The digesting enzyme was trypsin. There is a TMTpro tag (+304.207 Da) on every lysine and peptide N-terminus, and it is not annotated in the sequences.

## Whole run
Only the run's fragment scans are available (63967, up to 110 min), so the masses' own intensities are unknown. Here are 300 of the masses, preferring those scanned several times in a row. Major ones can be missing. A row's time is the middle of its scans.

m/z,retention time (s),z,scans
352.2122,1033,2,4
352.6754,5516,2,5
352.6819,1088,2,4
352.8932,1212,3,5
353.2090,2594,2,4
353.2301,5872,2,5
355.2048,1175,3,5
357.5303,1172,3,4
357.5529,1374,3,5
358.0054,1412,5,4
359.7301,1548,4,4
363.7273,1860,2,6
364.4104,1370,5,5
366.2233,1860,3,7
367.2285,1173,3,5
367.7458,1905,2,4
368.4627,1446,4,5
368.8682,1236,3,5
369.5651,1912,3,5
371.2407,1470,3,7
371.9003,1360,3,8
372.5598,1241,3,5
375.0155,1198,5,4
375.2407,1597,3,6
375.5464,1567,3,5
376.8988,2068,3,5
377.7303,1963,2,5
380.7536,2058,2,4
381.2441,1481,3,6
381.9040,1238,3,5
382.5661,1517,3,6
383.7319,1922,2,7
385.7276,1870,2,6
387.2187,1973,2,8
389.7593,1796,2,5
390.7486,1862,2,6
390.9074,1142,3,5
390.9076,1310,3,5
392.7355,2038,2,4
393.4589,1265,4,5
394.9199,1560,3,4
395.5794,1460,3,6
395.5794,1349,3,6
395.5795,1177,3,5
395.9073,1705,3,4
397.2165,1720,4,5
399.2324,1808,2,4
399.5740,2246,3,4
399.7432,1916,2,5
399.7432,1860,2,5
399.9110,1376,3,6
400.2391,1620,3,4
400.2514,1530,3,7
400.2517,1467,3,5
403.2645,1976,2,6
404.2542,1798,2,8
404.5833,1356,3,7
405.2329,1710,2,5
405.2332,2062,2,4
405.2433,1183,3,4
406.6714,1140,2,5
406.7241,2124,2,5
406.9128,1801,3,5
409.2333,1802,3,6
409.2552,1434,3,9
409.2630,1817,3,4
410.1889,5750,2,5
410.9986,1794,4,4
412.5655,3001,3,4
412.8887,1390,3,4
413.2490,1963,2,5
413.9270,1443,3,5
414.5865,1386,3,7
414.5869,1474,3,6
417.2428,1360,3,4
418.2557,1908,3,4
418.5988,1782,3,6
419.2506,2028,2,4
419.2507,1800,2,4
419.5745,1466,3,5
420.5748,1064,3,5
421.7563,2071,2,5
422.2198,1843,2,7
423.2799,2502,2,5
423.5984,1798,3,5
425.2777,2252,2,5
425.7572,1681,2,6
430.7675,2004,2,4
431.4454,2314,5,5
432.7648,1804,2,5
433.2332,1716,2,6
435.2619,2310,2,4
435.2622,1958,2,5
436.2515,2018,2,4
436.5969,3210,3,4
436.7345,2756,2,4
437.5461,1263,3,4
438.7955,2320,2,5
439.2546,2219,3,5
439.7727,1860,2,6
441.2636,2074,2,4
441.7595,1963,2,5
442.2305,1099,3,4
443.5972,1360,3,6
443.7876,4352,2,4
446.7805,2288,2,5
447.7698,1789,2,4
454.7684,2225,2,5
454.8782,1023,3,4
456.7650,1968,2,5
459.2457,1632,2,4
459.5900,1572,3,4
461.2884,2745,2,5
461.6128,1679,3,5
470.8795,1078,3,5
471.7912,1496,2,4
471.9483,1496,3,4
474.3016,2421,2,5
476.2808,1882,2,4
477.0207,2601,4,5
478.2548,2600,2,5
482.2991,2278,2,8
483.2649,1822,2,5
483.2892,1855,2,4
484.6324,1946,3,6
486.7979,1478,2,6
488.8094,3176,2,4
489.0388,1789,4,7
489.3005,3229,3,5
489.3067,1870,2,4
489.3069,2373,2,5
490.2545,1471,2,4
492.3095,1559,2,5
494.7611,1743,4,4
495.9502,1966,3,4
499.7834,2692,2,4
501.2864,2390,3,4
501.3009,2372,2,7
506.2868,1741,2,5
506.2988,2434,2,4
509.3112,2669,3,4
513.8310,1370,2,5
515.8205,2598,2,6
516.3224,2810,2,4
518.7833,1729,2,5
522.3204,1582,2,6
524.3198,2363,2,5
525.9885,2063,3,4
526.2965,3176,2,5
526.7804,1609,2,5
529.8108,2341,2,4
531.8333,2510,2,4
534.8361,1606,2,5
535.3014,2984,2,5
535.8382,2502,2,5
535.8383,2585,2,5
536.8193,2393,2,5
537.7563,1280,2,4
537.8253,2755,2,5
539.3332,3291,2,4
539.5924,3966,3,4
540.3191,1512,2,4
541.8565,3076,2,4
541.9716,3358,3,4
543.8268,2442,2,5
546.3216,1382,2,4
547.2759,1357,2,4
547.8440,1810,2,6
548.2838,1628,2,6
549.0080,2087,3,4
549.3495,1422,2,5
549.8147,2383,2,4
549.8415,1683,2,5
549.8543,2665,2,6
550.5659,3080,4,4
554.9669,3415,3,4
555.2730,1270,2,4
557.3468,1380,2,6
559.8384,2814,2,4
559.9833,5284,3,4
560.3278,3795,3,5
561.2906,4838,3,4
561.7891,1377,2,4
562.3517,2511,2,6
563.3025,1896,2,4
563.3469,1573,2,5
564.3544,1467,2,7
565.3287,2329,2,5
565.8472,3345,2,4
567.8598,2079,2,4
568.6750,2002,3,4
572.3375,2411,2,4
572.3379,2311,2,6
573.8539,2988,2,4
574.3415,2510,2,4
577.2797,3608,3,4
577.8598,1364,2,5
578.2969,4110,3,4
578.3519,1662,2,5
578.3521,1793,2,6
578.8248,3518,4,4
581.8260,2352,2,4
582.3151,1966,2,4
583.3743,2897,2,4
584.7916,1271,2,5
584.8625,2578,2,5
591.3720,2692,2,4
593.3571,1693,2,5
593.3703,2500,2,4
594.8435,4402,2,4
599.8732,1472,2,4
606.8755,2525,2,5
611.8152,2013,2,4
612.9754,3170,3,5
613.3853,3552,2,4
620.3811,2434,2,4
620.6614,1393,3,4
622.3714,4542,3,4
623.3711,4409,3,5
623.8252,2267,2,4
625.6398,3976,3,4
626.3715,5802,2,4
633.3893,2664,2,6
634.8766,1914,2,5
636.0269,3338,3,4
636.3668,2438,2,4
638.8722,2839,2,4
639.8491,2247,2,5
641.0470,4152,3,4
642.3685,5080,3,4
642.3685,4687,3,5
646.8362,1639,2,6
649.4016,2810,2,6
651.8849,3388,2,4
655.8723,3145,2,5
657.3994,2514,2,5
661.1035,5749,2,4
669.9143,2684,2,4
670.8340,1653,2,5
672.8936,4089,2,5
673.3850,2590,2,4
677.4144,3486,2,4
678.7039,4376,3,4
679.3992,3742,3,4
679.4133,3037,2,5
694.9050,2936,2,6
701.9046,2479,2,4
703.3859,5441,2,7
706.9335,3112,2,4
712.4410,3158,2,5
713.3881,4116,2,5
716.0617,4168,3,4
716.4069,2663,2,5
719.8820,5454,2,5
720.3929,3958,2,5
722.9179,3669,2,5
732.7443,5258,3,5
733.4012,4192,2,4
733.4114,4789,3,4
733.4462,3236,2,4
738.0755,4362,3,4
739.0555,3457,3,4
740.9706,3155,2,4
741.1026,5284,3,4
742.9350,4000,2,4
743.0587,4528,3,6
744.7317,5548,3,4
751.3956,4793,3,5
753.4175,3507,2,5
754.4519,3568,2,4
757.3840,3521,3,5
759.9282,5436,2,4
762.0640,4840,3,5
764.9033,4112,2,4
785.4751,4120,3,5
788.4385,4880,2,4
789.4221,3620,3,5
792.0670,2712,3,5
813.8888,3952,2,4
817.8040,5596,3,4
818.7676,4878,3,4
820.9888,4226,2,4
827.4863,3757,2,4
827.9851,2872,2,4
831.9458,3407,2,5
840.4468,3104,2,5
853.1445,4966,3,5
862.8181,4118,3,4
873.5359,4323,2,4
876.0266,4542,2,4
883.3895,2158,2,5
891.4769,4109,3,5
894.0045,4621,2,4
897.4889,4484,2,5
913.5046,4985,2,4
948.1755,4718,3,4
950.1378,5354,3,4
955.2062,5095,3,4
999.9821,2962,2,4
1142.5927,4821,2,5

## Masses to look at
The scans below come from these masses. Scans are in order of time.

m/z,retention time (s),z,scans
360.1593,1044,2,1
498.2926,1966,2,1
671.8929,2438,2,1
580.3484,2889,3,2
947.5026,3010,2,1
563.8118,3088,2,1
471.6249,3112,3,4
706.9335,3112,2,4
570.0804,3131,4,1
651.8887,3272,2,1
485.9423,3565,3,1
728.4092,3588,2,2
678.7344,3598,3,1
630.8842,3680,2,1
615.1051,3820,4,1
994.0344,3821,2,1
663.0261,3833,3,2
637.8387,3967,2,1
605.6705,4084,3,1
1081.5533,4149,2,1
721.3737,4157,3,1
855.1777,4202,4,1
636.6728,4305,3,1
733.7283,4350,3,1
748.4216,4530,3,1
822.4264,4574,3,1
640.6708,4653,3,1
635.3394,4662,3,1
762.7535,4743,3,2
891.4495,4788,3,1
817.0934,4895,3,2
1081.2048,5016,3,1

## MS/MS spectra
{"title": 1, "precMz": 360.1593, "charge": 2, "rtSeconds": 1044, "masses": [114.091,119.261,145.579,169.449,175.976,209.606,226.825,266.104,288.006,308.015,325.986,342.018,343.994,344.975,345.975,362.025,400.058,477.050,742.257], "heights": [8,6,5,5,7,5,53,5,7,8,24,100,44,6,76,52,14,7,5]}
First choice: unidentified

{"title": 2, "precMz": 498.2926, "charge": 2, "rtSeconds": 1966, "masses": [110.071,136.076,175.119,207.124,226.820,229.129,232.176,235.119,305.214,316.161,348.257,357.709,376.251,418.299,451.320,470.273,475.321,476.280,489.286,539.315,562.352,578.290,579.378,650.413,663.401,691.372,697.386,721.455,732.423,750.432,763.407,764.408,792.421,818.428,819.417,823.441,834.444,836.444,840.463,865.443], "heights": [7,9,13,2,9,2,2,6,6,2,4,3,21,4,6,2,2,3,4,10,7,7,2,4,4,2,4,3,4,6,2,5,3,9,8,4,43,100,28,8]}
First choice: LGSTSAR [secure]
Annotation:
175.119,y1 +R
578.290,y6
418.299,b1 +L
475.321,b2 +G
562.352,b3 +S
663.401,b4 +T
750.432,b5 +S
229.129,y2-NH3
316.161,y3-NH3
732.423,b5-H2O
489.286,prec-H2O²⁺
305.214,tag ion

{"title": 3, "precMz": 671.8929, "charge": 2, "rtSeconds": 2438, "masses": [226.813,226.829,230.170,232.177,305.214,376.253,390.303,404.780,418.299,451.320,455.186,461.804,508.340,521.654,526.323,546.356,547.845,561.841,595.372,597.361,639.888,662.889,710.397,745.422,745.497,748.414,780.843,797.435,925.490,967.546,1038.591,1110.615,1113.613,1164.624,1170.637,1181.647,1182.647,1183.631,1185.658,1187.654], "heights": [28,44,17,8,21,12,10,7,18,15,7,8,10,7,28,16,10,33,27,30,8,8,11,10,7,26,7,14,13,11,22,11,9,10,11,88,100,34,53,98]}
First choice: LQSDSGK [secure]
Annotation:
451.320,y1 +K
508.340,y2 +G
595.372,y3 +S
710.397,y4 +D
797.435,y5 +S
925.490,y6 +Q
418.299,b1 +L
546.356,b2 +Q
748.414,b4 +SD
390.303,a1
662.889,prec-H2O²⁺
305.214,tag ion

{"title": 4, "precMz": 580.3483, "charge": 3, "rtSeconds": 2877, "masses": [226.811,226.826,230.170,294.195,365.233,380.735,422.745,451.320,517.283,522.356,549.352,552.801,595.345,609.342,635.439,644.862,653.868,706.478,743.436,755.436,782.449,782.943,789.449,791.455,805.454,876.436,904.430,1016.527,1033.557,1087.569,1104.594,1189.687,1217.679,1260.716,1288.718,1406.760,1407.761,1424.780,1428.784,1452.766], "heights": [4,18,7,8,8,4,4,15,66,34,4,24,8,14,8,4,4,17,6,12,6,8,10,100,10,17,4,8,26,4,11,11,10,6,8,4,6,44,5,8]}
First choice: RLGETGDAIAK [secure]
Annotation:
451.320,y1 +K
522.356,y2 +A
635.439,y3 +I
706.478,y4 +A
380.735,b4²⁺
1033.557,b7 +TGD
517.283,b7²⁺
1104.594,b8 +A
552.801,b8²⁺
1217.679,b9 +I
609.342,b9²⁺
1288.718,b10 +A
644.862,b10²⁺
1260.716,y10-H2O
743.436,b4-NH3
422.745,b5-NH3²⁺
1016.527,b7-NH3
1087.569,b8-NH3
1189.687,a9

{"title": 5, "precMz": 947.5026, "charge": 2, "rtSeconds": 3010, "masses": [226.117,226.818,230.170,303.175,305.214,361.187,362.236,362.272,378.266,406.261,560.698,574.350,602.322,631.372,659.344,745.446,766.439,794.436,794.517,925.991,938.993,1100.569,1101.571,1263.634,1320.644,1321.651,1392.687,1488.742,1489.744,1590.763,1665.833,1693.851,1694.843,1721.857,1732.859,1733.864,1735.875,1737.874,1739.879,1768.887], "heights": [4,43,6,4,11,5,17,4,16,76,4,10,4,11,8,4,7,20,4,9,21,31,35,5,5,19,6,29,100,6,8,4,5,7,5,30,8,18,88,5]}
First choice: TPAGYPSGSLGPTTAGR [probable]
Annotation:
303.175,y3 +AGR
602.322,y6 +PTT
659.344,y7 +G
1100.569,y12
1263.634,y13 +Y
1320.644,y14 +G
1488.742,y16 +PA
406.261,b1 +T
574.350,b3 +PA
631.372,b4 +G
794.436,b5 +Y
378.266,a1
766.439,a5
938.993,prec-NH3²⁺
226.117,internal-PAG
305.214,tag ion
1101.571,y12 isotope

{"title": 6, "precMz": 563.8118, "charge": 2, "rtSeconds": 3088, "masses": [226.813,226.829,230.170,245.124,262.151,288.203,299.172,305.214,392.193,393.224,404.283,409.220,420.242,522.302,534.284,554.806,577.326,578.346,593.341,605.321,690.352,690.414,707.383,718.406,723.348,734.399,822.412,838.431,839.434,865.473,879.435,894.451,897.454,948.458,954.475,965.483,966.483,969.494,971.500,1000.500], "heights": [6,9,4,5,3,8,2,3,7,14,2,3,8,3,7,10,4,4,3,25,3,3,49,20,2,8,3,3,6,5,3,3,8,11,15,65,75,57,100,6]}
First choice: DNALFSR [secure]
Annotation:
262.151,y2 +SR
409.220,y3 +F
522.302,y4 +L
593.341,y5 +A
707.383,y6 +N
420.242,b1 +D
534.284,b2 +N
605.321,b3 +A
718.406,b4 +L
865.473,b5 +F
245.124,y2-NH3
392.193,y3-NH3
690.352,y6-NH3
577.326,a3
690.414,a4
554.806,prec-H2O²⁺
299.172,internal-NAL
305.214,tag ion

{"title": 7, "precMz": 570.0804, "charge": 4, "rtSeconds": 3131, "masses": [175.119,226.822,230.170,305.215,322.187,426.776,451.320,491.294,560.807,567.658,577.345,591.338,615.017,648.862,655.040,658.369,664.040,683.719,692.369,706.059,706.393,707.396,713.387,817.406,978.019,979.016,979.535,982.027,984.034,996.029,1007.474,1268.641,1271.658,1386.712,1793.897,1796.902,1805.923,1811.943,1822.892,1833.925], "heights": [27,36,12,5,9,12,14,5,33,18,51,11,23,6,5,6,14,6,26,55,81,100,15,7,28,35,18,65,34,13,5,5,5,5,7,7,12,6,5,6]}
First choice: KDEGKDDAAFLR [secure]
Annotation:
175.119,y1 +R
577.345,y5
692.369,y6 +D
648.862,y9²⁺ +GKD
713.387,y10²⁺ +E
426.776,b2²⁺ +KD
491.294,b3²⁺ +E
567.658,b7³⁺
591.338,b8³⁺ +A
615.017,b9³⁺ +A
664.040,b10³⁺ +F
305.215,tag ion

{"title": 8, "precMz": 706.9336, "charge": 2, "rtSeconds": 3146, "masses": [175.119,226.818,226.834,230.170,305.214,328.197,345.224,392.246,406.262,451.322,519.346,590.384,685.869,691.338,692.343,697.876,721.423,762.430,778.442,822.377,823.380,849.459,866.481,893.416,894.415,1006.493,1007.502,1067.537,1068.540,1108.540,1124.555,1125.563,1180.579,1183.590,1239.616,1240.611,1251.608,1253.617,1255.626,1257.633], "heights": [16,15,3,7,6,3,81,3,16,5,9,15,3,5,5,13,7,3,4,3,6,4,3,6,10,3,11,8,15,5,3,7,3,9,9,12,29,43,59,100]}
First choice: SIQESIK [probable]
Annotation:
451.322,y1 +K
392.246,b1 +S
762.430,b4 +IQE
849.459,b5 +S
305.214,tag ion
Likely interfering peptide: TIAMGSSDGLR, 2+, precursor 706.38. Ions: y1 175.119, y3 345.224, b2 519.346, b3 590.384, y7 691.338, b4 721.423, b5 778.442, y8 822.377, y9 893.416, y10 1006.493, b8 1067.537, b9 1124.555

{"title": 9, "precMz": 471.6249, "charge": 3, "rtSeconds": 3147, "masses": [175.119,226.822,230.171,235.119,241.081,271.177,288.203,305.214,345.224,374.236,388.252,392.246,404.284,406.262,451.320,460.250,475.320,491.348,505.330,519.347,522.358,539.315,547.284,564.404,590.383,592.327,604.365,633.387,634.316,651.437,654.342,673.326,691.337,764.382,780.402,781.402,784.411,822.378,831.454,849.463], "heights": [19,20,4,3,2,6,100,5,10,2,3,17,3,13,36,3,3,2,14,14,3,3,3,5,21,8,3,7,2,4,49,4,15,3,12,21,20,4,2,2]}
The same neutral mass as scan 8, at another charge and at about the same time. Recurring here: that scan's b1, b5 and y1.
First choice: SIQESIK [secure]
Annotation:
451.320,y1 +K
564.404,y2 +I
651.437,y3 +S
392.246,b1 +S
505.330,b2 +I
633.387,b3 +Q
849.463,b5 +ES
831.454,b5-H2O
305.214,tag ion

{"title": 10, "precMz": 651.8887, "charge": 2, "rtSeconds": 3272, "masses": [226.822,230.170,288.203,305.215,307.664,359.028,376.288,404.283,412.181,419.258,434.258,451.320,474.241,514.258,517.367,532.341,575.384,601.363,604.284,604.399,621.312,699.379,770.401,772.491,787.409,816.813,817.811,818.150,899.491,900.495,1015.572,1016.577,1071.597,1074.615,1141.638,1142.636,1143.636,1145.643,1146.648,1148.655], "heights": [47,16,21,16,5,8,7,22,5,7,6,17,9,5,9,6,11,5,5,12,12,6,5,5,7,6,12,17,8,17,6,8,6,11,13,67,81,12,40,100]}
First choice: VISPANEIR [probable]
Annotation:
288.203,y2 +IR
699.379,y6
899.491,y8 +IS
404.283,b1 +V
517.367,b2 +I
604.399,b3 +S
772.491,b5 +PA
1015.572,b7 +NE
514.258,y4-NH3
376.288,a1
305.215,tag ion

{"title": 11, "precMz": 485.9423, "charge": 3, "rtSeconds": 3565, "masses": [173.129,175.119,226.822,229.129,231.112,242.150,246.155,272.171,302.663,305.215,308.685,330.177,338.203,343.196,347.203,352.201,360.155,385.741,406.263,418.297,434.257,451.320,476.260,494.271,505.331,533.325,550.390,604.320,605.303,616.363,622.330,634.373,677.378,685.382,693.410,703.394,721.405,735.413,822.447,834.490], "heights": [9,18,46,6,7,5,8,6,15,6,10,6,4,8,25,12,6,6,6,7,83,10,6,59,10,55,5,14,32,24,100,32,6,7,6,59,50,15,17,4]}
First choice: EVTSIQFTAR [secure]
Annotation:
175.119,y1 +R
246.155,y2 +A
347.203,y3 +T
494.271,y4 +F
622.330,y5 +Q
735.413,y6 +I
822.447,y7 +S
434.257,b1 +E
533.325,b2 +V
634.373,b3 +T
721.405,b4 +S
834.490,b5 +I
229.129,y2-NH3
330.177,y3-NH3
476.260,y4-H2O
604.320,y5-H2O
605.303,y5-NH3
302.663,y5-H2O²⁺
616.363,b3-H2O
703.394,b4-H2O
406.263,a1
505.331,a2
693.410,a4
242.150,internal-IQ
305.215,tag ion

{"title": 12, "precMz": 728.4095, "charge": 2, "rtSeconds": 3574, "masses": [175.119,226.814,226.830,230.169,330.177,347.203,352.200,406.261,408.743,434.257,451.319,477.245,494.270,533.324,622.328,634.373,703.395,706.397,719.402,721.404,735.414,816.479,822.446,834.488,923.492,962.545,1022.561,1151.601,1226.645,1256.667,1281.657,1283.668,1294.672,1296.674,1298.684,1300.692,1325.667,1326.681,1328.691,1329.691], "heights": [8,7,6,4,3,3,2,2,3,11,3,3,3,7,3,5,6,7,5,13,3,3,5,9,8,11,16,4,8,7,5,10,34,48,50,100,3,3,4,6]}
Same neutral mass as scan 11, at another charge and at about the same time. Recurring here: that scan's b4, b5, y1, y3, y4, y5, y6 and y7.
First choice: EVTSIQFTAR [secure]
Annotation:
175.119,y1 +R
347.203,y3 +TA
494.270,y4 +F
622.328,y5 +Q
735.414,y6 +I
822.446,y7 +S
923.492,y8 +T
1022.561,y9 +V
434.257,b1 +E
533.324,b2 +V
634.373,b3 +T
721.404,b4 +S
834.488,b5 +I
962.545,b6 +Q
330.177,y3-NH3
477.245,y4-NH3
703.395,b4-H2O
816.479,b5-H2O
406.261,a1
719.402,prec-H2O²⁺

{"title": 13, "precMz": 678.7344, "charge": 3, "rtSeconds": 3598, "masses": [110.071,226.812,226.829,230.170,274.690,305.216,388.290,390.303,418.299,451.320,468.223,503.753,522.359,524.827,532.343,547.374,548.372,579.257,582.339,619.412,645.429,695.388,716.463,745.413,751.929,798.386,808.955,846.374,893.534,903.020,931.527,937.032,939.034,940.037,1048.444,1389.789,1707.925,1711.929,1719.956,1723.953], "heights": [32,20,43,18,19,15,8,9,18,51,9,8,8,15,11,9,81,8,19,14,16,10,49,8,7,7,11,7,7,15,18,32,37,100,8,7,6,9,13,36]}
First choice: INLPEDREIQAK [secure]
Annotation:
451.320,y1 +K
522.359,y2 +A
524.827,y6²⁺
582.339,y7²⁺ +D
1389.789,y9 +PE
695.388,y9²⁺
751.929,y10²⁺ +L
808.955,y11²⁺ +N
418.299,b1 +I
532.343,b2 +N
645.429,b3 +L
390.303,a1
305.216,tag ion

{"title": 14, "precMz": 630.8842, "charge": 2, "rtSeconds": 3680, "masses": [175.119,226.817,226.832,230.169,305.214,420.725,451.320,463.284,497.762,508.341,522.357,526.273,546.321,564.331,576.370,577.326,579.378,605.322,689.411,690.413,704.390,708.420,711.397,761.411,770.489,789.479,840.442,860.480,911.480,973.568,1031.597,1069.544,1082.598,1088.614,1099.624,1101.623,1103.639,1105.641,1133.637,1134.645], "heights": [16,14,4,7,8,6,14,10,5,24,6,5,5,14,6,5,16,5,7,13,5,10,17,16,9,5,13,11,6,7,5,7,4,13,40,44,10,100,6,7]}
First choice: GENVGVLLR [secure]
Annotation:
175.119,y1 +R
770.489,y7
605.322,b3 +GEN
704.390,b4 +V
761.411,b5 +G
860.480,b6 +V
973.568,b7 +L
463.284,a2
577.326,a3
305.214,tag ion

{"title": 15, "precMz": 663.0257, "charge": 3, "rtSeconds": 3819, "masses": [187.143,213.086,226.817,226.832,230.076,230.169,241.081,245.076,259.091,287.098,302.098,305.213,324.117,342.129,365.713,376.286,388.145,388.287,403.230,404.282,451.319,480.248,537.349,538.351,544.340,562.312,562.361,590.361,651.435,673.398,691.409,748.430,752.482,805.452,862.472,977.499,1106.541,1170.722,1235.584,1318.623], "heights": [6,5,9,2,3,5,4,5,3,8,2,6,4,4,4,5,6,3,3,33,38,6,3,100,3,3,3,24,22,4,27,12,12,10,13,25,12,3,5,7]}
First choice: VWTGGGDEETLSK [secure]
Annotation:
451.319,y1 +K
538.351,y2 +S
651.435,y3 +L
752.482,y4 +T
404.282,b1 +V
590.361,b2 +W
691.409,b3 +T
748.430,b4 +G
805.452,b5 +G
862.472,b6 +G
977.499,b7 +D
1106.541,b8 +E
1235.584,b9 +E
673.398,b3-H2O
1318.623,b10-H2O
376.286,a1
562.361,a2
230.076,internal-GGD
241.081,internal-EE-H2O
245.076,internal-DE
259.091,internal-EE
287.098,internal-GGGD
302.098,internal-GDE
305.213,tag ion

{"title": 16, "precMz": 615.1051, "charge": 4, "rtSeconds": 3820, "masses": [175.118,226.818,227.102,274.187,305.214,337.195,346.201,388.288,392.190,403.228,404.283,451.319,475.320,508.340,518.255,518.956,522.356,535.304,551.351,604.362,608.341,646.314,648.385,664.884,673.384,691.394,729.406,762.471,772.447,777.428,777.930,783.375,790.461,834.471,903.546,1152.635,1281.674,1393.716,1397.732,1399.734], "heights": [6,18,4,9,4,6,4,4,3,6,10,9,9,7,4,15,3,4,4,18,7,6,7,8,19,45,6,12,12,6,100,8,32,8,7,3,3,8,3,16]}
First choice: VAESVIPEIKHQDEVR [secure]
Annotation:
175.118,y1 +R
274.187,y2 +V
403.228,y3 +E
518.255,y4 +D
646.314,y5 +Q
783.375,y6 +H
392.190,y6²⁺
608.341,y7²⁺ +K
664.884,y8²⁺ +I
729.406,y9²⁺ +E
777.930,y10²⁺ +P
518.956,y10³⁺
834.471,y11²⁺ +I
404.283,b1 +V
475.320,b2 +A
604.362,b3 +E
691.394,b4 +S
790.461,b5 +V
903.546,b6 +I
673.384,b4-H2O
772.447,b5-H2O
762.471,a5
227.102,internal-PE
305.214,tag ion

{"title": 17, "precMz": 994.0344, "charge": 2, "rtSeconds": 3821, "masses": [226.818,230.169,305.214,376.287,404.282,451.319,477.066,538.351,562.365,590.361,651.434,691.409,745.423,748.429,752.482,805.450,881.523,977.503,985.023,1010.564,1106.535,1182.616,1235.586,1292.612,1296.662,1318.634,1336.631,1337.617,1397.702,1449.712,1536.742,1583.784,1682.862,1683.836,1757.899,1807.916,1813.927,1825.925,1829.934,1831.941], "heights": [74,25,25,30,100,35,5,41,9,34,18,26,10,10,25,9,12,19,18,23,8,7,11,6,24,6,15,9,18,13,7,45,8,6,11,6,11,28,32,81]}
The same neutral mass as scan 15, at another charge and at about the same time. Recurring here: that scan's b5, b7, b8, b9, y1, y2, y3 and y4.
First choice: VWTGGGDEETLSK [secure]
Annotation:
451.319,y1 +K
538.351,y2 +S
651.434,y3 +L
752.482,y4 +T
881.523,y5 +E
1010.564,y6 +E
1182.616,y8 +GD
1296.662,y10 +GG
1397.702,y11 +T
1583.784,y12 +W
404.282,b1 +V
590.361,b2 +W
691.409,b3 +T
748.429,b4 +G
805.450,b5 +G
977.503,b7 +GD
1106.535,b8 +E
1235.586,b9 +E
1336.631,b10 +T
1449.712,b11 +L
1536.742,b12 +S
376.287,a1
562.365,a2
985.023,prec-H2O²⁺
305.214,tag ion

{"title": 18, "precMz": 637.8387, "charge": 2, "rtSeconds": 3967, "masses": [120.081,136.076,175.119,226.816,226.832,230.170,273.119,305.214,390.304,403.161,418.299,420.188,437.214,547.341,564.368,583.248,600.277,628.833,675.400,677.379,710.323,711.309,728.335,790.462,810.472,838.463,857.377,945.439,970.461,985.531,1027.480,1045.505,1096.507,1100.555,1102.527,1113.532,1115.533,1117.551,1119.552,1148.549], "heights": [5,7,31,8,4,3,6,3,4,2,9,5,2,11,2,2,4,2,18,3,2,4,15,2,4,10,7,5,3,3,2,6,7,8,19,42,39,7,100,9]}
First choice: LEQYFDR [secure]
Annotation:
175.119,y1 +R
437.214,y3 +FD
600.277,y4 +Y
728.335,y5 +Q
857.377,y6 +E
418.299,b1 +L
547.341,b2 +E
675.400,b3 +Q
838.463,b4 +Y
985.531,b5 +F
1100.555,b6 +D
273.119,y2-NH3
420.188,y3-NH3
583.248,y4-NH3
710.323,y5-H2O
711.309,y5-NH3
390.304,a1
810.472,a4
628.833,prec-H2O²⁺
120.081,imm F
136.076,imm Y
305.214,tag ion

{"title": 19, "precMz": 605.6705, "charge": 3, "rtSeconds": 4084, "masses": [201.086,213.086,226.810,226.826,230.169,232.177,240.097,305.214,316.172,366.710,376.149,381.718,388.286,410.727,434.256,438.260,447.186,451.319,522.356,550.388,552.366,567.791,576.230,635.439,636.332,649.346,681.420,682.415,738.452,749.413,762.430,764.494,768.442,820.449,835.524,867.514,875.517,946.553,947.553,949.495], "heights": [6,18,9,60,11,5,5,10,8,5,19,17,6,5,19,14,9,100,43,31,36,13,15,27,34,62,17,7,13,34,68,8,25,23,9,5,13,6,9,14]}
First choice: EW[Oxidation]LAEQGMVK [probable]
Annotation:
451.319,y1 +K
550.388,y2 +V
681.420,y3 +M
738.452,y4 +G
434.256,b1 +E
636.332,b2 +W[Oxidation]
749.413,b3 +L
820.449,b4 +A
949.495,b5 +E
305.214,tag ion

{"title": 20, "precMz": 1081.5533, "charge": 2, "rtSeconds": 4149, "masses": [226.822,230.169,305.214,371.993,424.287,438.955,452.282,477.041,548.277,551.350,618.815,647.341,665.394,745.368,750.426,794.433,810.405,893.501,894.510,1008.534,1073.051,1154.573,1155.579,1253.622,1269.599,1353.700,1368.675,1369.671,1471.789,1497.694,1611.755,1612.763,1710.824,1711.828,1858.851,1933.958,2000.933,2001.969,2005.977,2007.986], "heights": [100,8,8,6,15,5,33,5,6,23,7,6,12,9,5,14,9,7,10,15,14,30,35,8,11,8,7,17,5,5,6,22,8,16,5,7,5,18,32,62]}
First choice: FVNEVDSSAVYVNASTR [secure]
Annotation:
548.277,y5
647.341,y6 +V
810.405,y7 +Y
1154.573,y11
1269.599,y12 +D
1368.675,y13 +V
1497.694,y14 +E
1611.755,y15 +N
1710.824,y16 +V
452.282,b1 +F
551.350,b2 +V
665.394,b3 +N
794.433,b4 +E
893.501,b5 +V
1008.534,b6 +D
1253.622,b9 +SSA
1711.828,b13-NH3
424.287,a1
1073.051,prec-NH3²⁺
305.214,tag ion
1155.579,y11 isotope

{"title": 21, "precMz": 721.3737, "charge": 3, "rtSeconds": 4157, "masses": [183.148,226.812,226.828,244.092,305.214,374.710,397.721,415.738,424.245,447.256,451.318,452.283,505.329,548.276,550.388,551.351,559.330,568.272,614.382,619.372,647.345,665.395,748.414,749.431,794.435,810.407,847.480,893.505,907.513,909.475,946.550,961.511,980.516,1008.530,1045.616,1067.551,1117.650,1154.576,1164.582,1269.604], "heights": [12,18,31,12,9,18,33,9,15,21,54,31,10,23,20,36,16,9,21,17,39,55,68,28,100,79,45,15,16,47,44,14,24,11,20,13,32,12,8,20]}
The same neutral mass as scan 20, in a different charge state and at about the same time. The peaks in common include scan 20's b4, b5, b6, y5, y6, y7, y11 and y12.
First choice: FVNEVDSSAVYVNASTR [secure]
Annotation:
548.276,y5
647.345,y6 +V
810.407,y7 +Y
909.475,y8 +V
980.516,y9 +A
1067.551,y10 +S
1154.576,y11 +S
1269.604,y12 +D
452.283,b1 +F
551.351,b2 +V
665.395,b3 +N
794.435,b4 +E
893.505,b5 +V
1008.530,b6 +D
1164.582,b8-H2O
244.092,internal-NE
305.214,tag ion

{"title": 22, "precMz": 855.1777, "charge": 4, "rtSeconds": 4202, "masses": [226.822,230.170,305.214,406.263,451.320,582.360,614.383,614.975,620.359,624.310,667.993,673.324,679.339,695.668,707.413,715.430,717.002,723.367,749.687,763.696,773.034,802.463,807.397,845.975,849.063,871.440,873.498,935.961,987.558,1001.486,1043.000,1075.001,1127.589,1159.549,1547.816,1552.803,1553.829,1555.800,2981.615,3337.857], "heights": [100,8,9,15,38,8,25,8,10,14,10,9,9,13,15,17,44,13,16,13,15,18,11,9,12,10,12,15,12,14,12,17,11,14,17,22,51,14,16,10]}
First choice: QMDQWVELNRHEMM[Oxidation]PAVEASTYK [probable]; else QMDQWVELNRHEM[Oxidation]MPAVEASTYK [outside chance]
The peaks do not settle the modification site.
Annotation for the first candidate:
451.320,y1 +K
614.383,y2 +Y
715.430,y3 +T
802.463,y4 +S
873.498,y5 +A
679.339,b3 +QMD
807.397,b4 +Q
871.440,b11²⁺
935.961,b12²⁺ +E
624.310,b12³⁺
1001.486,b13²⁺ +M
667.993,b13³⁺
1075.001,b14²⁺ +M[Oxidation]
717.002,b14³⁺
773.034,b16³⁺ +PA
849.063,b18³⁺ +VE
305.214,tag ion

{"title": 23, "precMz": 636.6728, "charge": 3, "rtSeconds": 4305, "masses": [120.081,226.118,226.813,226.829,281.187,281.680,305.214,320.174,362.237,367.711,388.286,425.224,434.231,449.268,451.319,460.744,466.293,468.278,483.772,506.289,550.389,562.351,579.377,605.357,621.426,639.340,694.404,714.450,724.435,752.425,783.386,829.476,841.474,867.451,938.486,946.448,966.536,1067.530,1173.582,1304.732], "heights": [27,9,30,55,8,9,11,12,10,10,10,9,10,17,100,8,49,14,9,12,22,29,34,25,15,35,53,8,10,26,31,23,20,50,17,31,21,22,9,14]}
First choice: GSW[Trp->Kynurenin]LDAEFDQK [probable]
Annotation:
451.319,y1 +K
579.377,y2 +Q
694.404,y3 +D
841.474,y4 +F
362.237,b1 +G
449.268,b2 +S
639.340,b3 +W[Trp->Kynurenin]
752.425,b4 +L
867.451,b5 +D
938.486,b6 +A
1067.530,b7 +E
562.351,y2-NH3
281.680,y2-NH3²⁺
724.435,a4
120.081,imm F
305.214,tag ion

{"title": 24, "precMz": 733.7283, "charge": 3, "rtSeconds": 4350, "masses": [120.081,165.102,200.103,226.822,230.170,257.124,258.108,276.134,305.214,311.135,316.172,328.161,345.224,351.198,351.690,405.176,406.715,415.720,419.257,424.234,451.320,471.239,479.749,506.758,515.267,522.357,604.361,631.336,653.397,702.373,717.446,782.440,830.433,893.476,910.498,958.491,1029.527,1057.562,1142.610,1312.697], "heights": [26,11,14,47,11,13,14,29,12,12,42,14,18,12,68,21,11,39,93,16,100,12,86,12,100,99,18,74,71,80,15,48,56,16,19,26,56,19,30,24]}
First choice: NPDAQQAIFQEMAK [secure]
Annotation:
451.320,y1 +K
522.357,y2 +A
653.397,y3 +M
782.440,y4 +E
910.498,y5 +Q
1057.562,y6 +F
419.257,b1 +N
631.336,b3 +PD
702.373,b4 +A
830.433,b5 +Q
958.491,b6 +Q
1029.527,b7 +A
1142.610,b8 +I
893.476,y5-NH3
200.103,internal-AQ
257.124,internal-QQ
258.108,internal-QE
276.134,internal-FQ
328.161,internal-AQQ
405.176,internal-FQE
120.081,imm F
305.214,tag ion

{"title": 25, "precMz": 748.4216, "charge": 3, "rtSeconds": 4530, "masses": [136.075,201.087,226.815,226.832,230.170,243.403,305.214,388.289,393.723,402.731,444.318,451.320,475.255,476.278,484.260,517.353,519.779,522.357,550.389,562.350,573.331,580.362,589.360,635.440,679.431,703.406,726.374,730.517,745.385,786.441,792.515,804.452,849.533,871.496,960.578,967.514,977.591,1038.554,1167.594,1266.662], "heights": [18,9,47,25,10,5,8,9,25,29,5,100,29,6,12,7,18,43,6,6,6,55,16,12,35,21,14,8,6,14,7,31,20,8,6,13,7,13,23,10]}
First choice: NGINTYAEVQGLVEK [secure]
Annotation:
451.320,y1 +K
580.362,y2 +E
679.431,y3 +V
792.515,y4 +L
849.533,y5 +G
977.591,y6 +Q
476.278,b2 +NG
589.360,b3 +I
703.406,b4 +N
804.452,b5 +T
967.514,b6 +Y
1038.554,b7 +A
1167.594,b8 +E
1266.662,b9 +V
562.350,y2-H2O
786.441,b5-H2O
201.087,internal-AE
136.075,imm Y
305.214,tag ion

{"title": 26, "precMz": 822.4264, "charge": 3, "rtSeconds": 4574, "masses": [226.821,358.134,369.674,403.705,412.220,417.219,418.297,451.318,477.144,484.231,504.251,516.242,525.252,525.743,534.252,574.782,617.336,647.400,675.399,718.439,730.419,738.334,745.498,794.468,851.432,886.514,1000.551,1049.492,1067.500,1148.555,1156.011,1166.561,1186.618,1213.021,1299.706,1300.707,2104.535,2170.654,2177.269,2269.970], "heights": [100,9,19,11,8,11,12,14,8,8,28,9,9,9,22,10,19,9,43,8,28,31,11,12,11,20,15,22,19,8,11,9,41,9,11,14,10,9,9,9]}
First choice: M[Oxidation]DNGLDTVIGENGVLLSGGQR [secure]
Annotation:
417.219,y4
504.251,y5 +S
617.336,y6 +L
730.419,y7 +L
886.514,y9 +GV
1000.551,y10 +N
1186.618,y12 +GE
1299.706,y13 +I
738.334,b4
851.432,b5 +L
1067.500,b7 +DT
1166.561,b8 +V
1049.492,b7-H2O
1148.555,b8-H2O
358.134,internal-GENG
1300.707,y13 isotope

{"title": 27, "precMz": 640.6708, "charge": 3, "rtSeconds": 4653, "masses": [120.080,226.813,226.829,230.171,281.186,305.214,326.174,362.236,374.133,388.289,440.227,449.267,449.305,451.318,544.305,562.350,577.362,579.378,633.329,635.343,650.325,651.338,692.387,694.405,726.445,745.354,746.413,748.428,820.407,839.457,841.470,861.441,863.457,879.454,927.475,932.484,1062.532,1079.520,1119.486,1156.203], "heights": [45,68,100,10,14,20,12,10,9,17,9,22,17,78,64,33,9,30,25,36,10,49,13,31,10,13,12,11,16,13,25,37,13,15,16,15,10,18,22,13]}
Compared with scan 23, the neutral mass is about 11.99 Da heavier. The peaks in common include that scan's b1, b2, y1, y2, y3 and y4. Moved by the same mass: that scan's b3 to 651.338, b5 to 879.454, b7 to 1079.520.
First choice: GSW[Oxidation]LDAEFDQK [favoured]
Annotation:
451.318,y1 +K
579.378,y2 +Q
694.405,y3 +D
841.470,y4 +F
635.343,y8²⁺
362.236,b1 +G
449.267,b2 +S
651.338,b3 +W[Oxidation]
879.454,b5 +LD
1079.520,b7 +AE
562.350,y2-NH3
633.329,b3-H2O
746.413,b4-H2O
861.441,b5-H2O
932.484,b6-H2O
120.080,imm F
305.214,tag ion

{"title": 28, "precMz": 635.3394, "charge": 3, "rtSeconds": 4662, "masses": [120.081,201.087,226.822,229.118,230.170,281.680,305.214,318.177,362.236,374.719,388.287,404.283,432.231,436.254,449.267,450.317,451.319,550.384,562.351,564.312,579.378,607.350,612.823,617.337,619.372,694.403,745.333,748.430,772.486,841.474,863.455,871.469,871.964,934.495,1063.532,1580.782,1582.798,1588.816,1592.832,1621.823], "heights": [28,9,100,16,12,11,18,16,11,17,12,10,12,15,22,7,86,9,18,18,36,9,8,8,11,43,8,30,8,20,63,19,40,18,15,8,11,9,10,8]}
Against scan 23, this peptide measures about 4.00 Da lighter. Shared peaks include scan 23's b1, b2, y1, y2, y3 and y4. Shifted by that mass: that scan's b4 to 748.430, b5 to 863.455, b6 to 934.495, b7 to 1063.532.
First choice: GSWLDAEFDQK [secure]
Annotation:
451.319,y1 +K
579.378,y2 +Q
694.403,y3 +D
841.474,y4 +F
362.236,b1 +G
449.267,b2 +S
748.430,b4 +WL
863.455,b5 +D
934.495,b6 +A
1063.532,b7 +E
562.351,y2-NH3
281.680,y2-NH3²⁺
617.337,b3-H2O
607.350,a3
201.087,internal-AE
229.118,internal-LD
120.081,imm F
305.214,tag ion

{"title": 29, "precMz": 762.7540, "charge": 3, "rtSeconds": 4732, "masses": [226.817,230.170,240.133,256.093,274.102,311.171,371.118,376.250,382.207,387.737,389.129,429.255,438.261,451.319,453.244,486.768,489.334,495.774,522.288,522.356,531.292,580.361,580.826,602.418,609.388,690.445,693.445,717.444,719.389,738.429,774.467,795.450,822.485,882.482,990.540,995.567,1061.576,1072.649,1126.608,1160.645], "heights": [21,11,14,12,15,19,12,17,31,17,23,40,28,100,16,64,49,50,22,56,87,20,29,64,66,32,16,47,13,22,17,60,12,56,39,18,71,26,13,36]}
First choice: AILDGTDAVMLSGESAK [secure]
Annotation:
451.319,y1 +K
522.356,y2 +A
609.388,y3 +S
738.429,y4 +E
795.450,y5 +G
882.482,y6 +S
995.567,y7 +L
1126.608,y8 +M
376.250,b1 +A
489.334,b2 +I
602.418,b3 +L
717.444,b4 +D
774.467,b5 +G
990.540,b7 +TD
1061.576,b8 +A
1160.645,b9 +V
256.093,internal-DGT-H2O
274.102,internal-DGT
389.129,internal-DGTD

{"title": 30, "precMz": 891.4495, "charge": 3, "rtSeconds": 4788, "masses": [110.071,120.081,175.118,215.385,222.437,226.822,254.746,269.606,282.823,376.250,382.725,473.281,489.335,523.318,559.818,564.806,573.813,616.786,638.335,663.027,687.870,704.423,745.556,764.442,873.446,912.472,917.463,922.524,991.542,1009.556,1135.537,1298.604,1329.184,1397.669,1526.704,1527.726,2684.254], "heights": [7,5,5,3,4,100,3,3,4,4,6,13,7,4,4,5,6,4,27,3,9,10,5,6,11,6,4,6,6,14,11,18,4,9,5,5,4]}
First choice: AITNFASHEVYSMETVDNIAR [secure]
Annotation:
175.118,y1 +R
473.281,y4 +NIA
917.463,y8
1135.537,y10 +SM
1298.604,y11 +Y
1397.669,y12 +V
1526.704,y13 +E
376.250,b1 +A
489.335,b2 +I
704.423,b4 +TN
922.524,b6 +FA
1009.556,b7 +S
573.813,b8²⁺ +H
638.335,b9²⁺ +E
687.870,b10²⁺ +V
991.542,b7-H2O
564.806,b8-H2O²⁺
110.071,imm H
120.081,imm F

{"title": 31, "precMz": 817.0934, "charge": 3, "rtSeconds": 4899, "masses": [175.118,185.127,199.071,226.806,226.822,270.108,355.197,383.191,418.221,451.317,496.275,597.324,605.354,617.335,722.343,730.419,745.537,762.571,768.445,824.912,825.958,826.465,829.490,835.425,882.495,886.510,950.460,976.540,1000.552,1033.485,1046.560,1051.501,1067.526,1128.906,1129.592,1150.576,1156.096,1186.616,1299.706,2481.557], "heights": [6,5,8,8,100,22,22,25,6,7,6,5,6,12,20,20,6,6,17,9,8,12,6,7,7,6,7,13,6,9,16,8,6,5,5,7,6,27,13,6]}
Against scan 26, this peptide measures about 16.00 Da lighter. Recurring here: scan 26's y6, y7, y9, y10, y12 and y13. Moved by the same mass: that scan's b4 to 722.343, b5 to 835.425, b7 to 1051.501, b8 to 1150.576.
First choice: MDNGLDTVIGENGVLLSGGQR [secure]
Annotation:
175.118,y1 +R
617.335,y6
730.419,y7 +L
829.490,y8 +V
886.510,y9 +G
1000.552,y10 +N
1129.592,y11 +E
1186.616,y12 +G
1299.706,y13 +I
722.343,b4
835.425,b5 +L
950.460,b6 +D
1051.501,b7 +T
1150.576,b8 +V
1033.485,b7-H2O

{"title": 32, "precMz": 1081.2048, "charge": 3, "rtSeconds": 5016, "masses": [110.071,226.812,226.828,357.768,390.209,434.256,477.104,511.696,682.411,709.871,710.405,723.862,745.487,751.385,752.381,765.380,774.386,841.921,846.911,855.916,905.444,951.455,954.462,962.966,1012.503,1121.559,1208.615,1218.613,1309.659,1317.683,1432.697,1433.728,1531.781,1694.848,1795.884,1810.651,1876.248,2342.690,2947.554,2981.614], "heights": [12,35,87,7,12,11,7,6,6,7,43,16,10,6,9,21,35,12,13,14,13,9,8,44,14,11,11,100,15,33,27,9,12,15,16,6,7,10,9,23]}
First choice: EIYPNGTETHTYVDVPGLSTMLEGASR [secure]
Annotation:
390.209,y4
951.455,y9
1121.559,y11 +GL
1218.613,y12 +P
1317.683,y13 +V
1432.697,y14 +D
1531.781,y15 +V
1694.848,y16 +Y
1795.884,y17 +T
434.256,b1 +E
710.405,b3 +IY
1208.615,b8
1309.659,b9 +T
723.862,b10²⁺ +H
774.386,b11²⁺ +T
855.916,b12²⁺ +Y
905.444,b13²⁺ +V
962.966,b14²⁺ +D
1012.503,b15²⁺ +V
765.380,b11-H2O²⁺
846.911,b12-H2O²⁺
682.411,a3
110.071,imm H

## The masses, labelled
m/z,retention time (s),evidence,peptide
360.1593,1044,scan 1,unassigned
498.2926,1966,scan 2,LGSTSAR
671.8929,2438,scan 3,LQSDSGK
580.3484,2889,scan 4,RLGETGDAIAK
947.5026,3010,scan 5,TPAGYPSGSLGPTTAGR
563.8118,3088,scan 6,DNALFSR
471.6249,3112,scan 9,SIQESIK
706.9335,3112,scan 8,SIQESIK
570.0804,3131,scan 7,KDEGKDDAAFLR
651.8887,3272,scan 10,VISPANEIR
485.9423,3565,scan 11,EVTSIQFTAR
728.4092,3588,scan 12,EVTSIQFTAR
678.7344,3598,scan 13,INLPEDREIQAK
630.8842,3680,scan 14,GENVGVLLR
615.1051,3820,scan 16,VAESVIPEIKHQDEVR
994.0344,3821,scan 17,VWTGGGDEETLSK
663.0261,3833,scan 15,VWTGGGDEETLSK
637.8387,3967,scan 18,LEQYFDR
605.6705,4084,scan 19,EW[Oxidation]LAEQGMVK
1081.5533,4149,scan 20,FVNEVDSSAVYVNASTR
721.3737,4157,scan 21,FVNEVDSSAVYVNASTR
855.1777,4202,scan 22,QMDQWVELNRHEMM[Oxidation]PAVEASTYK (site uncertain)
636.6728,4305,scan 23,GSW[Trp->Kynurenin]LDAEFDQK
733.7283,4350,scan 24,NPDAQQAIFQEMAK
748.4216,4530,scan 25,NGINTYAEVQGLVEK
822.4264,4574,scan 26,M[Oxidation]DNGLDTVIGENGVLLSGGQR
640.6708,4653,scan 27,GSW[Oxidation]LDAEFDQK (uncertain)
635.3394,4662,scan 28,GSWLDAEFDQK
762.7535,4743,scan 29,AILDGTDAVMLSGESAK
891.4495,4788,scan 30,AITNFASHEVYSMETVDNIAR
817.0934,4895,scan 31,MDNGLDTVIGENGVLLSGGQR
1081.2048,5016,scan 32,EIYPNGTETHTYVDVPGLSTMLEGASR